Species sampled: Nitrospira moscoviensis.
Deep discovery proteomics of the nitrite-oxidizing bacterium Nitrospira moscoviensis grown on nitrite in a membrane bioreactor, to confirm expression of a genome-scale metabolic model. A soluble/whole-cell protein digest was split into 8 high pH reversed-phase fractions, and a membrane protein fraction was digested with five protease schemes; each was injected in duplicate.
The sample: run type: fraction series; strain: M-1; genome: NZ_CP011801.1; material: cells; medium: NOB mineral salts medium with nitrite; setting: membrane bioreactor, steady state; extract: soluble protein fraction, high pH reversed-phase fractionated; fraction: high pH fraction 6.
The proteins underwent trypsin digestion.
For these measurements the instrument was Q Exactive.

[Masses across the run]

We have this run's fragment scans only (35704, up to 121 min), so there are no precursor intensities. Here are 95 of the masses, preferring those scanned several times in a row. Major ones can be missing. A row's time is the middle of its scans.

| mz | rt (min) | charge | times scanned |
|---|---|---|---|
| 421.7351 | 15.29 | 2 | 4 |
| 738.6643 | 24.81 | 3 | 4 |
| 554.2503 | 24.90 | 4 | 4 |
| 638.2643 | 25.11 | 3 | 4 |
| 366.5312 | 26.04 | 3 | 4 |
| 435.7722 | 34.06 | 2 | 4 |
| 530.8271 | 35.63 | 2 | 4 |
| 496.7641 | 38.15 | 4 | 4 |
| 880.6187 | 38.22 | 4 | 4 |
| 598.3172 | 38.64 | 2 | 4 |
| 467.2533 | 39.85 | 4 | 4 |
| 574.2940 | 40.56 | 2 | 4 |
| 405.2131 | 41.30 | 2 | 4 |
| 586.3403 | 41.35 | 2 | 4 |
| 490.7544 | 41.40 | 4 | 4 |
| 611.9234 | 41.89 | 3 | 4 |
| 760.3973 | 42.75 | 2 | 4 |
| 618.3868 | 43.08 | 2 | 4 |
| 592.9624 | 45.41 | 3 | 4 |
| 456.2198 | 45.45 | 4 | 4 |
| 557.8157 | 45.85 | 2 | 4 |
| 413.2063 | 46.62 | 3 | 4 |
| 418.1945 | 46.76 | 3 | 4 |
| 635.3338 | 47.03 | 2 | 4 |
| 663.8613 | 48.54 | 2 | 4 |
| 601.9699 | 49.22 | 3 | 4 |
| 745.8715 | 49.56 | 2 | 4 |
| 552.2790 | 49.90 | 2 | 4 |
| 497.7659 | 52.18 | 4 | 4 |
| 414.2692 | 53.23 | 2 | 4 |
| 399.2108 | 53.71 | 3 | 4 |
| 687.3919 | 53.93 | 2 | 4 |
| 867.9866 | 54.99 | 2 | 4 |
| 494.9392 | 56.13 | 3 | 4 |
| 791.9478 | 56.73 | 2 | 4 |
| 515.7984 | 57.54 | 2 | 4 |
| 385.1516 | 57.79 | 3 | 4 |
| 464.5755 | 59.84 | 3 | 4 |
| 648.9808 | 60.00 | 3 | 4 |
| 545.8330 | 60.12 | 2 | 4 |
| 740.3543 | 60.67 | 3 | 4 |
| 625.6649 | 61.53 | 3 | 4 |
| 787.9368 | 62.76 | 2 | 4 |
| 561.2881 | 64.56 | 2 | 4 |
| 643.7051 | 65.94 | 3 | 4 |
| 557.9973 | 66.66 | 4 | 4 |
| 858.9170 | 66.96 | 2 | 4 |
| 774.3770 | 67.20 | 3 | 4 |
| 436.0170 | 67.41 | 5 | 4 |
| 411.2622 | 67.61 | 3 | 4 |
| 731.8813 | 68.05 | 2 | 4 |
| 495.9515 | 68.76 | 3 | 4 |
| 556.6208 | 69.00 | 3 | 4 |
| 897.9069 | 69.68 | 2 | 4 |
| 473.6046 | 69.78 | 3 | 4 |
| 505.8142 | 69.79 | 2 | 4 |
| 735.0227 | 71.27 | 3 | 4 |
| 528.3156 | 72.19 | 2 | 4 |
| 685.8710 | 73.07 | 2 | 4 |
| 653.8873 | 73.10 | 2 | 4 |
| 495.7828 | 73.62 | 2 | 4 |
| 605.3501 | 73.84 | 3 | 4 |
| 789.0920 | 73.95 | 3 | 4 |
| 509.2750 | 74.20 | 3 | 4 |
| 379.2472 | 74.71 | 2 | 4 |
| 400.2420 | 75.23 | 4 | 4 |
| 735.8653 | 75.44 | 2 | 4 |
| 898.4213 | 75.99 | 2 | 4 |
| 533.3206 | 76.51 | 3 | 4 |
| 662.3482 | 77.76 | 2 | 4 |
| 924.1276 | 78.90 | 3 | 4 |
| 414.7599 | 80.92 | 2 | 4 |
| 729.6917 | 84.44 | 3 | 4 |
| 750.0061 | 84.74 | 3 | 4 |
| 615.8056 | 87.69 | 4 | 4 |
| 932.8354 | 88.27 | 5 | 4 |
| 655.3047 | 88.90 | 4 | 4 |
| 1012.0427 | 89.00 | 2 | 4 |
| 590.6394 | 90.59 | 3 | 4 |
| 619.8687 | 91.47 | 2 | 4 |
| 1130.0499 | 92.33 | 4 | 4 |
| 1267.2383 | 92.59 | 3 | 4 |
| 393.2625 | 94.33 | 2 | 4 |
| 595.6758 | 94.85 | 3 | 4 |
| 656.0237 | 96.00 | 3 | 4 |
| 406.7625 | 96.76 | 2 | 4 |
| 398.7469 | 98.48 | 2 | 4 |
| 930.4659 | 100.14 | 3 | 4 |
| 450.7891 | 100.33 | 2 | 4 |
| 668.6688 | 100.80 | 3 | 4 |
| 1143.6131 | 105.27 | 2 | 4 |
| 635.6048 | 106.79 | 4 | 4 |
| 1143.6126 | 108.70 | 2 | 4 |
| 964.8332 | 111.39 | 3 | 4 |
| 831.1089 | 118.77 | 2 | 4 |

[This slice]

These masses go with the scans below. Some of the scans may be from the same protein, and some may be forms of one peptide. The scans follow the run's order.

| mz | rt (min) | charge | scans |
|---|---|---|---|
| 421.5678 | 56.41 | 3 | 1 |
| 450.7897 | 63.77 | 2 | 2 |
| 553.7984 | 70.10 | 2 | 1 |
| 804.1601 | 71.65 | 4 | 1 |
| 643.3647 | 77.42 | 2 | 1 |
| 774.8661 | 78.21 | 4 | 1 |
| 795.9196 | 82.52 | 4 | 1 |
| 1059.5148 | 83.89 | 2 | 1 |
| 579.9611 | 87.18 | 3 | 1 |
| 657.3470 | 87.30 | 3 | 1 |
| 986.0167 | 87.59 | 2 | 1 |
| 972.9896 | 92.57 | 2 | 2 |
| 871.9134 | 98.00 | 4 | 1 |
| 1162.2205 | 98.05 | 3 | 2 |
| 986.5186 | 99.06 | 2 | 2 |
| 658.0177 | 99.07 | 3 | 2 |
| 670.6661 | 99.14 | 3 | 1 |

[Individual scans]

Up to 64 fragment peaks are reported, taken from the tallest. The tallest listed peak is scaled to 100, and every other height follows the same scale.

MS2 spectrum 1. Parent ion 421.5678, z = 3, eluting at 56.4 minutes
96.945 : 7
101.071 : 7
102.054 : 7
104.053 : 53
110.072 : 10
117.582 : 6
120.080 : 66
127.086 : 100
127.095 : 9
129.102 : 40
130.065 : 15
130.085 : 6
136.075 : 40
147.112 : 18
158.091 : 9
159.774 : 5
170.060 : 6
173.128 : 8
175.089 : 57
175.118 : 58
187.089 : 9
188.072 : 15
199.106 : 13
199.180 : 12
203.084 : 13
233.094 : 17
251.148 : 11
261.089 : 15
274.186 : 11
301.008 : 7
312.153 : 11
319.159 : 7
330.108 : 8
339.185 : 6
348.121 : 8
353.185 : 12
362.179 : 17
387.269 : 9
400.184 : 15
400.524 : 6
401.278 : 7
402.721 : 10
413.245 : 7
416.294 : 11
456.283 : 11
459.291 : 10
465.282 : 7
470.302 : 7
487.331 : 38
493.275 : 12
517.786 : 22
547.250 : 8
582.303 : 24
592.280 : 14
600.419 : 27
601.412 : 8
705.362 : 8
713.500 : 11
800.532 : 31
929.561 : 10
Best candidate: AMMESLLAIKR
Confidence: 0.99
Not ruled out: none
Protein: Delta-aminolevulinic acid dehydratase (hemB, A0A0K2GB49)
Ion assignments:
imm. E 102.054
imm. M 104.053
y1-NH3+ 158.091
a2+ 175.089
y1+ 175.118
b2+ 203.084
internal-MES-H2O 330.108
internal-MES 348.121
y3+ 416.294
y8-H2O++ 456.283
y4-NH3+ 470.302
y4+ 487.331
y5+ 600.419
y6+ 713.500
y7+ 800.532
y8+ 929.561
Looks chimeric with: KGPDGHLVFALPMGDK, 4+, precursor 421.22. Ions: y1+ 147.112, y3+ 319.159, y5+ 547.250, b6+ 592.280, b7+ 705.362

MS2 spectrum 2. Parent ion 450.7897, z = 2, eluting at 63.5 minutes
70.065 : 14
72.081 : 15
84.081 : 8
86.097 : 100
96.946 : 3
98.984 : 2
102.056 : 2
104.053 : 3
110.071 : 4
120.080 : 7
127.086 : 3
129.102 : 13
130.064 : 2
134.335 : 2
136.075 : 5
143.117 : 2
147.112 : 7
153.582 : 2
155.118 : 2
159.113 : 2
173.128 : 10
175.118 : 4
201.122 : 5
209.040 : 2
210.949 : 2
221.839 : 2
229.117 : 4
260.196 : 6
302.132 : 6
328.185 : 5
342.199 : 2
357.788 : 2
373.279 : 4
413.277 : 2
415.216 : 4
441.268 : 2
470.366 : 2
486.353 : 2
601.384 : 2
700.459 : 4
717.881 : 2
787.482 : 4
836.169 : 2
Best candidate: LSVDLLIK
Confidence: 0.99
Not ruled out: none
Protein: Delta-aminolevulinic acid dehydratase (hemB, A0A0K2GB49)
Ion assignments:
imm. V 72.081
imm. K-NH3 84.081
imm. L/I 86.097
y1-H2O+ 129.102
y1+ 147.112
a2+ 173.128
b2+ 201.122
internal-DL 229.117
y2+ 260.196
internal-SVD 302.132
internal-VDL 328.185
internal-DLL 342.199
y3+ 373.279
b4+ 415.216
internal-VDLL 441.268
y5+ 601.384
y6+ 700.459
y7+ 787.482

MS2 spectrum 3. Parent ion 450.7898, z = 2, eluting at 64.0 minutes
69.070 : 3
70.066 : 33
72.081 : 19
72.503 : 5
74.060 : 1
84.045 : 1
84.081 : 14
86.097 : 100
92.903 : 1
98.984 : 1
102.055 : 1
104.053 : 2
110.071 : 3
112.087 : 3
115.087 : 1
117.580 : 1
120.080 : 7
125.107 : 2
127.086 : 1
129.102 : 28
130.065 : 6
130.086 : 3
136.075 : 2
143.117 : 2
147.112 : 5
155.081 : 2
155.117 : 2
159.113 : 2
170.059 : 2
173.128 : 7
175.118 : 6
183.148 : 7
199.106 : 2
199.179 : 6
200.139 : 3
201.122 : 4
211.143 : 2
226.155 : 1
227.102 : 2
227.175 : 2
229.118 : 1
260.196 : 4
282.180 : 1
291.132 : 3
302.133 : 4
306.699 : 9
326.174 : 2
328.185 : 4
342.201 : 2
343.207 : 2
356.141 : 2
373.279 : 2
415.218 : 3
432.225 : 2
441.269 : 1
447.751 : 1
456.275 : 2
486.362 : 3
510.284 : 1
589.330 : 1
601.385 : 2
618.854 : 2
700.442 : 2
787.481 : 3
The same precursor as scan 2. Shared peaks include scan 2's b2+, b4+, y1+, y2+, y3+, y5+ and y7+.
Best candidate: LSVDLLIK
Confidence: 0.99
Not ruled out: none
Protein: Delta-aminolevulinic acid dehydratase (hemB, A0A0K2GB49)
Ion assignments:
imm. V 72.081
imm. K-NH3 84.081
imm. L/I 86.097
y1-H2O+ 129.102
y1-NH3+ 130.086
y1+ 147.112
a2+ 173.128
internal-LL-CO 199.179
b2+ 201.122
internal-LL 227.175
internal-DL 229.118
y2+ 260.196
b3-H2O+ 282.180
internal-SVD 302.133
internal-VDL 328.185
internal-DLL 342.201
y3+ 373.279
b4+ 415.218
internal-VDLL 441.269
y4+ 486.362
b5-H2O+ 510.284
y5+ 601.385
y7+ 787.481

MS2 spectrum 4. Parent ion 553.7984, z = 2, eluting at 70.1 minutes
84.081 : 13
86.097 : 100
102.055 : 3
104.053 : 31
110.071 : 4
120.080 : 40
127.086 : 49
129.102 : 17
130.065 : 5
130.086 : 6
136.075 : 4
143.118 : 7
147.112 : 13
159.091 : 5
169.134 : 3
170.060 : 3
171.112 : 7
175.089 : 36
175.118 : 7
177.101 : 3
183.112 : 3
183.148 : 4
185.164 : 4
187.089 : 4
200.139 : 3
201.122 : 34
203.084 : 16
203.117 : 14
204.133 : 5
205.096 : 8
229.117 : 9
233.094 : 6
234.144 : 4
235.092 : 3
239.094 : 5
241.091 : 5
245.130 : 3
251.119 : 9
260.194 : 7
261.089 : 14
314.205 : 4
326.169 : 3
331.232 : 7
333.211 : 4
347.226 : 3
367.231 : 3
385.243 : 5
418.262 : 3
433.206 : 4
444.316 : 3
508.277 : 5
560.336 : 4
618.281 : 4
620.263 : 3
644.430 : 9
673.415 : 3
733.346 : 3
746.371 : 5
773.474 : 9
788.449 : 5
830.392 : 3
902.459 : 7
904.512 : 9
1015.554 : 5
Compared with scan 1, the neutral mass is about 156.10 Da lighter. Shared peaks include that scan's b2+. Moved by the same mass: scan 1's y3+ to 260.194 (y2+ here), y4+ to 331.232 (y3+ here), y5+ to 444.316 (y4+ here), y7+ to 644.430 (y6+ here), y8+ to 773.474 (y7+ here).
Best candidate: AMMESLLAIK
Confidence: 0.99
Not ruled out: none
Protein: Delta-aminolevulinic acid dehydratase (hemB, A0A0K2GB49)
Ion assignments:
imm. K-NH3 84.081
imm. L/I 86.097
imm. E 102.055
imm. M 104.053
y1-H2O+ 129.102
y1-NH3+ 130.086
y1+ 147.112
a2+ 175.089
b2+ 203.084
y2+ 260.194
y3-NH3+ 314.205
y3+ 331.232
internal-SLLA 385.243
y4+ 444.316
y6+ 644.430
y7+ 773.474
y8+ 904.512
Looks chimeric with: FGLDIAAASLK, 2+, precursor 553.32. Ions: b2+ 205.096, y3+ 347.226, y4+ 418.262, b4+ 433.206, y6+ 560.336, y8+ 788.449

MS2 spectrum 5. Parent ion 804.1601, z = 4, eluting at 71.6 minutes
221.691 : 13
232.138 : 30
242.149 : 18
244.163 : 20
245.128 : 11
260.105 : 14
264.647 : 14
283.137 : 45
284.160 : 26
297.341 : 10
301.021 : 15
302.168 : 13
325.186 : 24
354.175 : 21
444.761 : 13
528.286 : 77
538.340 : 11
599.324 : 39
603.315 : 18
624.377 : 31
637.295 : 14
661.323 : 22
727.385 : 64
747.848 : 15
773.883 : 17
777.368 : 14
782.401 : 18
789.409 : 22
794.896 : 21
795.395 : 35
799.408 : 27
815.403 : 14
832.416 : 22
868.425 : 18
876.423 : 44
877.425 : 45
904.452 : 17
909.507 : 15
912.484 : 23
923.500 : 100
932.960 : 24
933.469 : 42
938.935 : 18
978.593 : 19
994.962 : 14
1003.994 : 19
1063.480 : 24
Best candidate: ISPFTEKPAWHDGLDIGAAPNAPVQAPAQGR selected as M+2
Confidence: 0.90
Not ruled out: none
Protein: M23ase beta-sheet core domain-containing protein (NITMOv2_4162, A0A0K2GIV0)
Ion assignments:
y2+ 232.138
internal-IGA 242.149
y5++ 264.647
internal-APN 283.137
internal-PVQ 325.186
internal-AAPN 354.175
y5+ 528.286
y6+ 599.324
y12++ 603.315
y7+ 727.385
prec-NH3++++ 799.408
b16++ 904.452
y9+ 923.500
b17++ 932.960
b17++ 13C 933.469
b19++ 1003.994

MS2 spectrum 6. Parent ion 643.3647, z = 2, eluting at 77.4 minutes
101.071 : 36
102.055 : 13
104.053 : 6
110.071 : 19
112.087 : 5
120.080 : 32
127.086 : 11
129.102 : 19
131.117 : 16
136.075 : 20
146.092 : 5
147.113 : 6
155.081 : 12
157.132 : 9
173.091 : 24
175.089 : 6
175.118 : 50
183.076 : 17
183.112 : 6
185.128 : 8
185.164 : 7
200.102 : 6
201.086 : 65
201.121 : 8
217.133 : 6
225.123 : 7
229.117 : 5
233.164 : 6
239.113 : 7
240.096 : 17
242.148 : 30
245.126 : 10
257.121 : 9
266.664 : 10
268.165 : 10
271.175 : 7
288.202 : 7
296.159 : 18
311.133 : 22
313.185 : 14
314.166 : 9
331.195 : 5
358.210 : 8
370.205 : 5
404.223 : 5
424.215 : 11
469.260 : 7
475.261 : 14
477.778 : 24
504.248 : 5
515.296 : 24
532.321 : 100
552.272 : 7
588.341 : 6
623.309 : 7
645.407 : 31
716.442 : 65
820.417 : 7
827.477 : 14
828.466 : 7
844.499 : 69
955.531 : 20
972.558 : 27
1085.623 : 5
Best candidate: EALQQALPFLR
Confidence: 0.99
Not ruled out: none
Protein: Nucleotidyl transferase AbiEii/AbiGii toxin family protein (NITMOv2_4336, A0A0K2GJ99)
Ion assignments:
imm. Q 101.071
a1+ 102.055
imm. R-NH3 112.087
imm. F 120.080
internal-AL-CO 157.132
a2+ 173.091
y1+ 175.118
b2-H2O+ 183.076
internal-AL 185.128
internal-QA 200.102
b2+ 201.086
internal-PF-CO 217.133
internal-LQ 242.148
internal-PF 245.126
internal-QQ 257.121
y2-NH3+ 271.175
y2+ 288.202
b3-H2O+ 296.159
internal-ALQ 313.185
b3+ 314.166
internal-LPF 358.210
internal-LQQ 370.205
b4-H2O+ 424.215
y4-NH3+ 515.296
y4+ 532.321
b5-H2O+ 552.272
b6-H2O+ 623.309
y5+ 645.407
y6+ 716.442
y7-NH3+ 827.477
y7+ 844.499
y8-NH3+ 955.531
y8+ 972.558

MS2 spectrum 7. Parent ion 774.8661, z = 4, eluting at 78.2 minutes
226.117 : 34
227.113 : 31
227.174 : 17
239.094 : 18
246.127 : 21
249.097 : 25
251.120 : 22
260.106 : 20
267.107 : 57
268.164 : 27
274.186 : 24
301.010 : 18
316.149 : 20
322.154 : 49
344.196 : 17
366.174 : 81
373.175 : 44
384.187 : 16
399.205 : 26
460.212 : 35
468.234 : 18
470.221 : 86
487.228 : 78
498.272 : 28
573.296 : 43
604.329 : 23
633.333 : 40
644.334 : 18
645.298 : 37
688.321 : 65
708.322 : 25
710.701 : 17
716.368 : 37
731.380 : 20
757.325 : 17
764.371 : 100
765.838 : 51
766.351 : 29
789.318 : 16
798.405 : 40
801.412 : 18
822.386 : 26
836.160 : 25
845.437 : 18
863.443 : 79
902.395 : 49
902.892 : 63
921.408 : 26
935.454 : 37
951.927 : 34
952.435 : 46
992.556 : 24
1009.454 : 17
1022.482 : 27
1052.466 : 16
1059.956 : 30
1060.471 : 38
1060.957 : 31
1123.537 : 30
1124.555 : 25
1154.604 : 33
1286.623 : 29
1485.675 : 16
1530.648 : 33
Best candidate: EHVPGLMVITDVC[+57.0215]IDEYTSHGHC[+57.0215]GIVR selected as M+2
Confidence: 0.99
Not ruled out: none
Protein: Delta-aminolevulinic acid dehydratase (hemB, A0A0K2GB49)
Ion assignments:
b2-H2O+ 249.097
internal-VC[+57.0215] 260.106
b2+ 267.107
internal-PGL 268.164
y2+ 274.186
internal-TDV 316.149
internal-LMV 344.196
b3+ 366.174
internal-PGLM 399.205
y8++ 468.234
internal-PGLMV 498.272
y5+ 604.329
b6+ 633.333
y12++ 708.322
y13-NH3++ 757.325
b7+ 764.371
y13++ 765.838
b20+++ 766.351
y7+ 798.405
y14++ 822.386
b8-H2O+ 845.437
b8+ 863.443
y15++ 902.395
y15++ 13C 902.892
y8+ 935.454
y16++ 951.927
y16++ 13C 952.435
y17++ 1009.454
y9+ 1022.482
y18++ 1059.956
y10+ 1123.537
y11+ 1286.623
y13+ 1530.648

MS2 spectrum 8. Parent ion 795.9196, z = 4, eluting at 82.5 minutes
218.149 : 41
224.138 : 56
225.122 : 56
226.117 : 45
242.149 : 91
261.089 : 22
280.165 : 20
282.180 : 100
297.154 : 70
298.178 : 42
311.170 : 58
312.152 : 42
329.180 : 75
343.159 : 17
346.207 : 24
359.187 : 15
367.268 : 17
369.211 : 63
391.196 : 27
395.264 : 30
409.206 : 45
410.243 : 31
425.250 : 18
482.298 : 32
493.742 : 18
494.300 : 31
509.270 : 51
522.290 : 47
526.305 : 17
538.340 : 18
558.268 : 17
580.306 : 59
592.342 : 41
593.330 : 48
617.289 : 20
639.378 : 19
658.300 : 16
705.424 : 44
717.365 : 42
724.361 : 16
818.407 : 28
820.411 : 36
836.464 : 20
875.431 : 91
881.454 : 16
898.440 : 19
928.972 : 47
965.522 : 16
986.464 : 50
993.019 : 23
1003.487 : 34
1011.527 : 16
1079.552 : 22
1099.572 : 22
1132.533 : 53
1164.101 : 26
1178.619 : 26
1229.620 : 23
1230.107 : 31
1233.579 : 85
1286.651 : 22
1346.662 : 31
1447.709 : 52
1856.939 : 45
Best candidate: QLSPLALMEGGVKPQAITLTEQGTHAYQAK
Confidence: 0.99
Not ruled out: none
Protein: Uncharacterized protein (NITMOv2_1456, A0A0K2GAA6)
Ion assignments:
y2+ 218.149
b2-H2O+ 224.138
b2-NH3+ 225.122
internal-PQ 226.117
b2+ 242.149
internal-ME 261.089
internal-PLA 282.180
internal-PQA 297.154
b3-H2O+ 311.170
b3-NH3+ 312.152
b3+ 329.180
internal-EGGV 343.159
y3+ 346.207
y6++ 359.187
internal-SPLA 369.211
internal-PLAL 395.264
b4-NH3+ 409.206
internal-KPQA 425.250
y4+ 509.270
b5-NH3+ 522.290
internal-PLALM 526.305
y5+ 580.306
b6-H2O+ 592.342
b6-NH3+ 593.330
y11++ 617.289
b7-H2O+ 705.424
y6+ 717.365
y13++ 724.361
y7+ 818.407
b8-H2O+ 836.464
y8+ 875.431
y25+++ 881.454
y17++ 928.972
y9-NH3+ 986.464
y18++ 993.019
y9+ 1003.487
b11-H2O+ 1079.552
y21++ 1099.572
y10+ 1132.533
y22++ 1164.101
b12-H2O+ 1178.619
y23++ 1229.620
y11+ 1233.579
y12+ 1346.662
y13+ 1447.709
y17+ 1856.939

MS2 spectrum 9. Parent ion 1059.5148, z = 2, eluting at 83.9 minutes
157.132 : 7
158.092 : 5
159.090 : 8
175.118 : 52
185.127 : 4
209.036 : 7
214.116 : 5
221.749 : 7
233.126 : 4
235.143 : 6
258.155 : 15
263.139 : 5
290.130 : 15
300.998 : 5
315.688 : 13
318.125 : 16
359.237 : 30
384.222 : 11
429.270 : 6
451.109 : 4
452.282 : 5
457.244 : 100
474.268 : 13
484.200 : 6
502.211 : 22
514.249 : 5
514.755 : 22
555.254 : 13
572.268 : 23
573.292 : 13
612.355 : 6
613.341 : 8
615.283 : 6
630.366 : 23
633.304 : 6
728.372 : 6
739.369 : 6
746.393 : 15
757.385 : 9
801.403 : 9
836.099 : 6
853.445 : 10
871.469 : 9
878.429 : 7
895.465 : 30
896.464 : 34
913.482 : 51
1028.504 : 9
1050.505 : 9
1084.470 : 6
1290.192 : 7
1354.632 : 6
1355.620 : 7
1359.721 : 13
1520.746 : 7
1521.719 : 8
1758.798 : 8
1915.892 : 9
Best candidate: no peptide assigned

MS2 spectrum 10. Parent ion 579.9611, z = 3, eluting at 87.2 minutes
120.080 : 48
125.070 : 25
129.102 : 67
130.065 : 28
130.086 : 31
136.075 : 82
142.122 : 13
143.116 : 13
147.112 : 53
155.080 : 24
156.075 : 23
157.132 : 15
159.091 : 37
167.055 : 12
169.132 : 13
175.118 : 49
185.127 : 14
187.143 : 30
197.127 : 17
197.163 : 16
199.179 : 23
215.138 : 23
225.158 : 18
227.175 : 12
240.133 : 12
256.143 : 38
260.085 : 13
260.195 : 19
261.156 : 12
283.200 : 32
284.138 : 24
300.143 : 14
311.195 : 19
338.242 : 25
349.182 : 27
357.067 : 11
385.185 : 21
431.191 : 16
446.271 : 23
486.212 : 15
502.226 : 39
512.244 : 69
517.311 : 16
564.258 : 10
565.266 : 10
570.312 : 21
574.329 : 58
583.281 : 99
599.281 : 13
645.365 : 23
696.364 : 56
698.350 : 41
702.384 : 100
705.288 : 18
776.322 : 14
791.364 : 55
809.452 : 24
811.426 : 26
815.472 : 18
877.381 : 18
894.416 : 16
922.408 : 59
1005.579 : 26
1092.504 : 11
Best candidate: DYRDVAAMLGAGASLAR selected as M+1
Confidence: 0.99
Not ruled out: none
Protein: Nucleotidyl transferase AbiEii/AbiGii toxin family protein (NITMOv2_4336, A0A0K2GJ99)
Ion assignments:
imm. Y 136.075
y1+ 175.118
y4+ 446.271
y5+ 517.311
y6+ 574.329
y7+ 645.365
y8+ 702.384
b7+ 791.364
y16++ 811.426
y9+ 815.472
a8+ 894.416
b8+ 922.408
b10+ 1092.504

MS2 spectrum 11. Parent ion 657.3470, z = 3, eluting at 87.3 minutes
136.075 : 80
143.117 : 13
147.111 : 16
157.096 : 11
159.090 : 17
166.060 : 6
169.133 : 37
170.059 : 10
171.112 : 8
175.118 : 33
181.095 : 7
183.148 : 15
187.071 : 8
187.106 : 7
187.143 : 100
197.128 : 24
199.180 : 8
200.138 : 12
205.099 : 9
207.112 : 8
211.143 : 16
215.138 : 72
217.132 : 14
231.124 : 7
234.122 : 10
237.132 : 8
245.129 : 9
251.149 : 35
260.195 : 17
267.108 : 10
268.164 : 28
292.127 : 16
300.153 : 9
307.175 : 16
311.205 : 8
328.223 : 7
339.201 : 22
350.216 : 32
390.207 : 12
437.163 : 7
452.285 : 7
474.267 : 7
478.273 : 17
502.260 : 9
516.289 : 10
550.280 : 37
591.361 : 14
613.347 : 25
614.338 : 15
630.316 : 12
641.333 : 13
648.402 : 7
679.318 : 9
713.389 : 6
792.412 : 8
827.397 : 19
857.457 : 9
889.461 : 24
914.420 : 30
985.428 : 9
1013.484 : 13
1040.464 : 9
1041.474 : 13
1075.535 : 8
Best candidate: TLLPVAAYQVSGEYSMIK
Confidence: 0.99
Not ruled out: none
Protein: Delta-aminolevulinic acid dehydratase (hemB, A0A0K2GB49)
Ion assignments:
imm. Y 136.075
y1+ 147.111
a2+ 187.143
b2-H2O+ 197.128
b2+ 215.138
y4-NH3++ 231.124
y2+ 260.195
internal-PVA 268.164
b3+ 328.223
internal-PVAA 339.201
internal-SGEY 437.163
y4+ 478.273
internal-PVAAY 502.260
y5+ 641.333
b7-H2O+ 648.402
y12-H2O++ 679.318
y7+ 827.397
y8+ 914.420
y9+ 1013.484

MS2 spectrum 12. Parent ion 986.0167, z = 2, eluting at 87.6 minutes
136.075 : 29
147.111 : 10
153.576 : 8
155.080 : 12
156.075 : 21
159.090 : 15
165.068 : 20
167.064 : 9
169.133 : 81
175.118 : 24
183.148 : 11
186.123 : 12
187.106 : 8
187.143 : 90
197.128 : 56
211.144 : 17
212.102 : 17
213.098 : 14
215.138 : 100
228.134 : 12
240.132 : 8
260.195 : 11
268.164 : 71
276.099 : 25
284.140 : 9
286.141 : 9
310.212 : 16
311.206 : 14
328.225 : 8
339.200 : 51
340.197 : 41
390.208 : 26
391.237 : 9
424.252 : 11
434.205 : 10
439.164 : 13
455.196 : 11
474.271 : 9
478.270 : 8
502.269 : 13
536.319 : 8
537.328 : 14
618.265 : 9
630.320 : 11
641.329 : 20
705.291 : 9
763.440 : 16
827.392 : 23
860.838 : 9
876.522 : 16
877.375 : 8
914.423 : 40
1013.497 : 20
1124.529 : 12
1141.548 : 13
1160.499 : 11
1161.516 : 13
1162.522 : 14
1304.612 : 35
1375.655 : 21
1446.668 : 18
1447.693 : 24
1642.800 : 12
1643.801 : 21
Best candidate: TLLPVAAYQVSGEYSMIK selected as M+1
Confidence: 0.99
Not ruled out: none
Protein: Delta-aminolevulinic acid dehydratase (hemB, A0A0K2GB49)
Ion assignments:
imm. Y 136.075
y1+ 147.111
internal-LP-CO 183.148
internal-VS 187.106
a2+ 187.143
b2-H2O+ 197.128
internal-LP 211.144
b2+ 215.138
internal-QV 228.134
y2+ 260.195
internal-PVA 268.164
b3-H2O+ 310.212
b3+ 328.225
internal-PVAA 339.200
y3+ 391.237
y4+ 478.270
internal-PVAAYQ 630.320
y5+ 641.329
y7+ 827.392
y8+ 914.423
y9+ 1013.497
y10-NH3+ 1124.529
y10+ 1141.548
y11+ 1304.612
y12+ 1375.655
y13+ 1446.668
y15+ 1642.800
y15+ 13C 1643.801

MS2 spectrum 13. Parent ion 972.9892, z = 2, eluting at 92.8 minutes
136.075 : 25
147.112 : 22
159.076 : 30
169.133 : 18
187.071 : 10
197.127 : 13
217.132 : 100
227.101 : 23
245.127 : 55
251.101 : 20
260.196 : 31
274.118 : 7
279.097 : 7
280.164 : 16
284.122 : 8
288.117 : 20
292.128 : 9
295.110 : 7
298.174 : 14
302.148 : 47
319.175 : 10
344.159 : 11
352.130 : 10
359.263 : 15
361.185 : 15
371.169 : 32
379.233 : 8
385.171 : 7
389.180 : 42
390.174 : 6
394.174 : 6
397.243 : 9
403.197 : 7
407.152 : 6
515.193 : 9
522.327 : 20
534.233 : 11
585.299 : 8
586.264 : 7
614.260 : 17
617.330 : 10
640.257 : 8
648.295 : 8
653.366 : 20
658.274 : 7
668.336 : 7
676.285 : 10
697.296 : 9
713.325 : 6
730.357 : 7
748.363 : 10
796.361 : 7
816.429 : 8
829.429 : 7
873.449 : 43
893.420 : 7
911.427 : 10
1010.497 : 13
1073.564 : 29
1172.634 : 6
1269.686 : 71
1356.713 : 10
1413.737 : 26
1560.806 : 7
Best candidate: TGEPFGSPVTVGYMYVLK
Confidence: 0.99
Not ruled out: none
Protein: DNA-directed RNA polymerase subunit beta (rpoB, A0A0K2GAJ6)
Ion assignments:
imm. Y 136.075
y1+ 147.112
b2+ 159.076
y2+ 260.196
internal-FGS-H2O 274.118
internal-PVT-H2O 280.164
internal-GEP 284.122
b3+ 288.117
internal-FGS 292.128
internal-PVT 298.174
internal-PFG 302.148
internal-GYM 352.130
y3+ 359.263
b4+ 385.171
internal-PFGS 389.180
internal-MYV 394.174
internal-PVTV 397.243
internal-GYMY 515.193
y4+ 522.327
internal-PFGSPV 585.299
internal-PVTVGY 617.330
a7+ 648.295
y5+ 653.366
b7-H2O+ 658.274
b7+ 676.285
y6+ 816.429
y15++ 829.429
y7+ 873.449
y9+ 1073.564
y10+ 1172.634
y11+ 1269.686
y12+ 1356.713
y13+ 1413.737
y14+ 1560.806

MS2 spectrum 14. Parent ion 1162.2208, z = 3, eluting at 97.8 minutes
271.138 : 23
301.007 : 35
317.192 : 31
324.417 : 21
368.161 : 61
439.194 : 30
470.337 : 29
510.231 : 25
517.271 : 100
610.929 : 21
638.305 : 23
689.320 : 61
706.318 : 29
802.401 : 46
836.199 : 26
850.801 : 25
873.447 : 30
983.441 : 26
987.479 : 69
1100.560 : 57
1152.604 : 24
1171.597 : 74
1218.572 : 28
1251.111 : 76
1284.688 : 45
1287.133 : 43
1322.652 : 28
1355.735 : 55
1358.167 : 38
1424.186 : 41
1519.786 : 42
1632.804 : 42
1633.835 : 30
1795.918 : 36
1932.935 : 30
Best candidate: GYFAQAMAAAPQSGQAHYNYALALNALGDAEAAR selected as M+2
Confidence: 0.90
Not ruled out: none
Protein: Uncharacterized protein (NITMOv2_1456, A0A0K2GAA6)
Ion assignments:
internal-AQA 271.138
y3+ 317.192
b3+ 368.161
b4+ 439.194
internal-YFAQ 510.231
y5+ 517.271
b6+ 638.305
y7+ 689.320
y8+ 802.401
y9+ 873.447
y10+ 987.479
y11+ 1100.560
y12+ 1171.597
y24++ 1251.111
y13+ 1284.688
y14+ 1355.735
y16+ 1632.804
y17+ 1795.918
y18+ 1932.935

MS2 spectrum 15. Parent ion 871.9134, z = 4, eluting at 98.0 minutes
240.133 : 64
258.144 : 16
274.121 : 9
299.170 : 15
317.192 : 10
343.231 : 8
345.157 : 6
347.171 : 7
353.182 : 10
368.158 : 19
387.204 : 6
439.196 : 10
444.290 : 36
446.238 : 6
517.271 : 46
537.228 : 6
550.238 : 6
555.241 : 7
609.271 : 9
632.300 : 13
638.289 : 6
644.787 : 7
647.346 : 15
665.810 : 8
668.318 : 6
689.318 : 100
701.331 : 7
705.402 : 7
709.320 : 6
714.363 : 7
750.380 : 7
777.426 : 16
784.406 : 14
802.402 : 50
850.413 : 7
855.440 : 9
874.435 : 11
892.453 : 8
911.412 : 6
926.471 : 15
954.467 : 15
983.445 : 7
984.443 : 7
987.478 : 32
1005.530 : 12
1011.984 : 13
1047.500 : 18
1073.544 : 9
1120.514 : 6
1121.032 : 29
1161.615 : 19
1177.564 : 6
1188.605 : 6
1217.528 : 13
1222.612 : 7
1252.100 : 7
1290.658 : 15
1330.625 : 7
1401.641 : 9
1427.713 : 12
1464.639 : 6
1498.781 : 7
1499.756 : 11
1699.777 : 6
Best candidate: GYFAQAMAAAPQSGQAHYN[+0.9840]YALALNALGDAEAAR selected as M+1
Confidence: 0.35
Not ruled out: GYFAQAMAAAPQSGQAHYNYALALNALGDAEAAR selected as M+2 (0.35); GYFAQAMAAAPQ[+0.9840]SGQAHYNYALALNALGDAEAAR selected as M+1 (0.10); GYFAQAMAAAPQSGQ[+0.9840]AHYNYALALNALGDAEAAR selected as M+1 (0.10)
The extra dalton could be deamidation or an isotope peak.
Protein: Uncharacterized protein (NITMOv2_1456, A0A0K2GAA6)
Ion assignments (top candidate):
internal-AAP 240.133
internal-AMA 274.121
internal-ALN 299.170
y3+ 317.192
internal-AMAA 345.157
internal-FAQ 347.171
b3+ 368.158
b4+ 439.196
y4+ 446.238
y5+ 517.271
y6+ 632.300
b6+ 638.289
y7+ 689.318
y8-H2O+ 784.406
y8+ 802.402
y9-H2O+ 855.440
b9+ 911.412
b19++ 983.445
y10+ 987.478

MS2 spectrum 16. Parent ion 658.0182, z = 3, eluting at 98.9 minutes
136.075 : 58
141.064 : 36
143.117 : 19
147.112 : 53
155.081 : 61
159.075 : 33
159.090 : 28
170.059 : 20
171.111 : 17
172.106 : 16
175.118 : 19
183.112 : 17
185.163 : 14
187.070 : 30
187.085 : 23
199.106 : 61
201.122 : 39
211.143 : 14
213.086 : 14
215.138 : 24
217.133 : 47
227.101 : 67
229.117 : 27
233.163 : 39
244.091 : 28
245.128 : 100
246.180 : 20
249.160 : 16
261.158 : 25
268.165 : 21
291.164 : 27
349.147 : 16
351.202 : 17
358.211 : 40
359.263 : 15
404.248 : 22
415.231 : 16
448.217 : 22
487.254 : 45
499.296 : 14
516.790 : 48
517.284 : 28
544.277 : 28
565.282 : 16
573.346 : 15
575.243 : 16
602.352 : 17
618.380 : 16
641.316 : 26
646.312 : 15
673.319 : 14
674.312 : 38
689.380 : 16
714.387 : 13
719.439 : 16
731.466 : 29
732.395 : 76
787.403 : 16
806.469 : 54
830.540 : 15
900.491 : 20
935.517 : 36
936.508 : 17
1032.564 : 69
Best candidate: GEPFLEPGLPESFNVLVK
Confidence: 0.99
Not ruled out: none
Protein: DNA-directed RNA polymerase subunit beta (rpoB, A0A0K2GAJ6)
Ion assignments:
y1+ 147.112
a2+ 159.075
b2+ 187.070
y2+ 246.180
internal-PGL 268.165
internal-SFN 349.147
internal-PFL 358.211
y3+ 359.263
internal-SFNV 448.217
internal-EPFL 487.254
y9++ 516.790
b5+ 544.277
internal-PESFN 575.243
b6+ 673.319
internal-PESFNV 674.312
y6+ 719.439
y7+ 806.469
y8+ 935.517
y9+ 1032.564

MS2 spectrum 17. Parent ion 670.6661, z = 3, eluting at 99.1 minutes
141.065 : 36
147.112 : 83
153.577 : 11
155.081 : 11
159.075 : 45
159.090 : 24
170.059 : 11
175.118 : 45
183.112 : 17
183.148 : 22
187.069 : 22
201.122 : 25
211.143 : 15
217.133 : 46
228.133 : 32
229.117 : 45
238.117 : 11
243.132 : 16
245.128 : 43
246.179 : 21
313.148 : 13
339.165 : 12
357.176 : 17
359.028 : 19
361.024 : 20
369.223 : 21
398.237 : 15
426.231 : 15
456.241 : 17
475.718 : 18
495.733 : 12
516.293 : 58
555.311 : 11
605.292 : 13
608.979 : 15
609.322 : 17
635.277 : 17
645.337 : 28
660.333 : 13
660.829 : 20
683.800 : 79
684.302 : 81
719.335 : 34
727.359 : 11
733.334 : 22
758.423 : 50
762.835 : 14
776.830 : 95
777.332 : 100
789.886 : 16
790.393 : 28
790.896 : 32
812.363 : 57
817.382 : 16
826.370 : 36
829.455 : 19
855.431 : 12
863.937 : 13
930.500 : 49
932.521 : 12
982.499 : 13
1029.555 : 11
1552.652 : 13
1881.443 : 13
Best candidate: GEPFLEPGLPESFNVLVK plus a calcium ion in place of two protons (+37.947 Da), site not determined
Confidence: 0.40
Not ruled out: none
Protein: DNA-directed RNA polymerase subunit beta (rpoB, A0A0K2GAJ6), if the peptide is right
Ion assignments:
y1+ 147.112
a2+ 159.075
b2+ 187.069
y2+ 246.179
y14++ 790.393
y14++ 13C 790.896
y15-NH3++ 855.431
y15++ 863.937
b14+ 1552.652

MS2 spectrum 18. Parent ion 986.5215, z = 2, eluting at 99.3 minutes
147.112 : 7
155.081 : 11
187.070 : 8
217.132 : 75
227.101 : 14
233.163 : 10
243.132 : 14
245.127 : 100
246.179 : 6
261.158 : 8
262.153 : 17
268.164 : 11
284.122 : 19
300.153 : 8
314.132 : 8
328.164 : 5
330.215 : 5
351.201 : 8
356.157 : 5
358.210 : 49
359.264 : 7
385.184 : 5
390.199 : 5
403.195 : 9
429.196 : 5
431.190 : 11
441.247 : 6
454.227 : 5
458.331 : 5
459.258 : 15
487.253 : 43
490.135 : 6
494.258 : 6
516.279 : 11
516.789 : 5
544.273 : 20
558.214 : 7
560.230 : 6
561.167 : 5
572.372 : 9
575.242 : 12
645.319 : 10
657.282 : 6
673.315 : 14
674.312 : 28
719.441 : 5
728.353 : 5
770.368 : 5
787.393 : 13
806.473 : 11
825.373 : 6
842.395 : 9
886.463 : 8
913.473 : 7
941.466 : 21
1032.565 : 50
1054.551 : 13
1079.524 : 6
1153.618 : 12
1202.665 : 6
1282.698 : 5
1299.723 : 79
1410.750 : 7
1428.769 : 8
Same neutral mass as scan 16, at another charge and at about the same time. Recurring here: scan 16's b6+, y1+, y2+, y3+, y6+, y7+, y9+ and y9++.
Best candidate: GEPFLEPGLPESFNVLVK
Confidence: 0.99
Not ruled out: none
Protein: DNA-directed RNA polymerase subunit beta (rpoB, A0A0K2GAJ6)
Ion assignments:
y1+ 147.112
b2+ 187.070
y2+ 246.179
internal-PGL 268.164
b3+ 284.122
internal-PES 314.132
internal-PFL 358.210
y3+ 359.264
internal-FLE 390.199
a4+ 403.195
b4+ 431.190
y4+ 458.331
internal-EPFL 487.253
internal-PGLPE 494.258
a5+ 516.279
y9++ 516.789
b5+ 544.273
y5+ 572.372
internal-PESFN 575.242
a6+ 645.319
b6+ 673.315
internal-PESFNV 674.312
y6+ 719.441
b7+ 770.368
y7+ 806.473
y9+ 1032.565
y11+ 1202.665
y12-NH3+ 1282.698
y12+ 1299.723
y13-H2O+ 1410.750
y13+ 1428.769

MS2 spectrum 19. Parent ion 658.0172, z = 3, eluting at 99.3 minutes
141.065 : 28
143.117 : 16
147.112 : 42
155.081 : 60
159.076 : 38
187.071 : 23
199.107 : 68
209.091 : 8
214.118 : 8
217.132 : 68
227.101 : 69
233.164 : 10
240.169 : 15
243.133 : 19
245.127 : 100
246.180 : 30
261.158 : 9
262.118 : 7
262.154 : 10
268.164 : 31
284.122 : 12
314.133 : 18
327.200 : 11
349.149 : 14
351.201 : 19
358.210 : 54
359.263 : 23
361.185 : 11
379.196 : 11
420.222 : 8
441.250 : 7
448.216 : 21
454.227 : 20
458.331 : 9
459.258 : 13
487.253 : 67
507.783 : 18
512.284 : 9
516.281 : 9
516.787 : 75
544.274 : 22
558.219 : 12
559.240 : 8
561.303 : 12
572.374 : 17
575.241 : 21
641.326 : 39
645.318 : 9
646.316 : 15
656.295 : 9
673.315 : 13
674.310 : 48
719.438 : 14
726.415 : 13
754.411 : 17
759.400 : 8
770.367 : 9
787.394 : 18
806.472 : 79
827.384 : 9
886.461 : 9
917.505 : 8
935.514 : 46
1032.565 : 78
The same neutral mass as scan 18, in a different charge state and at about the same time. The peaks in common include that scan's y2+, y3+, y4+, y5+, y6+, y7+, y9+ and y9++.
Best candidate: GEPFLEPGLPESFNVLVK
Confidence: 0.99
Not ruled out: none
Protein: DNA-directed RNA polymerase subunit beta (rpoB, A0A0K2GAJ6)
Ion assignments:
y1+ 147.112
a2+ 159.076
b2+ 187.071
y2+ 246.180
internal-PGL 268.164
b3+ 284.122
internal-PES 314.133
internal-NVL 327.200
internal-SFN 349.149
internal-PFL 358.210
y3+ 359.263
internal-FNV 361.185
internal-SFNV 448.216
y4+ 458.331
y8-H2O++ 459.258
internal-EPFL 487.253
y9-H2O++ 507.783
a5+ 516.281
y9++ 516.787
b5+ 544.274
y5+ 572.374
internal-PESFN 575.241
internal-PFLEPG 641.326
a6+ 645.318
b6+ 673.315
internal-PESFNV 674.310
y6+ 719.438
b7+ 770.367
y7+ 806.472
b8+ 827.384
y8-H2O+ 917.505
y8+ 935.514
y9+ 1032.565

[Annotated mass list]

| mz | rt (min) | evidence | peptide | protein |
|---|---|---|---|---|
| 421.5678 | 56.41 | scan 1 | AMMESLLAIKR | hemB |
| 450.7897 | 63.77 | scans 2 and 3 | LSVDLLIK | hemB |
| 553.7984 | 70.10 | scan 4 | AMMESLLAIK | hemB |
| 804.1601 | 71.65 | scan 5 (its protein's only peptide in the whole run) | ISPFTEKPAWHDGLDIGAAPNAPVQAPAQGR selected as M+2 | M23ase beta-sheet core domain-containing protein (A0A0K2GIV0) (rests on one peptide) |
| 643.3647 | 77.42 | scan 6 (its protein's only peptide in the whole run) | EALQQALPFLR | Nucleotidyl transferase AbiEii/AbiGii toxin family protein (A0A0K2GJ99) (rests on one peptide) |
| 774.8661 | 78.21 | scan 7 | EHVPGLMVITDVC[+57.0215]IDEYTSHGHC[+57.0215]GIVR selected as M+2 | hemB |
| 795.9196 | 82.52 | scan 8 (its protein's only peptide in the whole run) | QLSPLALMEGGVKPQAITLTEQGTHAYQAK | Uncharacterized protein (A0A0K2GAA6) (rests on one peptide) |
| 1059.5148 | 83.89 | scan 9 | no label | - |
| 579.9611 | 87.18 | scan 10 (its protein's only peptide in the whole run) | DYRDVAAMLGAGASLAR selected as M+1 | Nucleotidyl transferase AbiEii/AbiGii toxin family protein (A0A0K2GJ99) (rests on one peptide) |
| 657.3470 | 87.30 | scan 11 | TLLPVAAYQVSGEYSMIK | hemB |
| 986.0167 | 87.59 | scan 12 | TLLPVAAYQVSGEYSMIK selected as M+1 | hemB |
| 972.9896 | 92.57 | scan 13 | TGEPFGSPVTVGYMYVLK | rpoB |
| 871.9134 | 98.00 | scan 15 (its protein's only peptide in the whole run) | GYFAQAMAAAPQSGQAHYN[+0.9840]YALALNALGDAEAAR selected as M+1 (uncertain) | Uncharacterized protein (A0A0K2GAA6) (rests on one peptide) |
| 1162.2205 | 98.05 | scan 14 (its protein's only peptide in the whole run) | GYFAQAMAAAPQSGQAHYNYALALNALGDAEAAR selected as M+2 | Uncharacterized protein (A0A0K2GAA6) (rests on one peptide) |
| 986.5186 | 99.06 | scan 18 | GEPFLEPGLPESFNVLVK | rpoB |
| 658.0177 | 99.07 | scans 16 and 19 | GEPFLEPGLPESFNVLVK | rpoB |
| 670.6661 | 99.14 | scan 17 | GEPFLEPGLPESFNVLVK with a calcium ion in place of two protons (+37.947 Da); the site is not settled (only a guess) | rpoB, if the peptide is right |

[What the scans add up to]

- Scans 1, 2, 3, 4, 7, 11 and 12: 5 peptides of Delta-aminolevulinic acid dehydratase (hemB, A0A0K2GB49). These scans cover residues 56-63, 108-134, 264-281 and 294-304 of its 323 residues.
- Scans 6 and 10: 2 peptides of Nucleotidyl transferase AbiEii/AbiGii toxin family protein (NITMOv2_4336, A0A0K2GJ99). These scans cover residues 59-69 and 141-157 of its 225 residues.
- Scans 8, 14 and 15: 2 peptides of Uncharacterized protein (NITMOv2_1456, A0A0K2GAA6). These scans cover residues 27-56 and 63-96 of its 147 residues.
- Scans 13, 16, 18 and 19: 2 peptides of DNA-directed RNA polymerase subunit beta (rpoB, A0A0K2GAJ6). These scans cover residues 1191-1208 and 1285-1302 of its 1318 residues. Scan 17 may belong here too.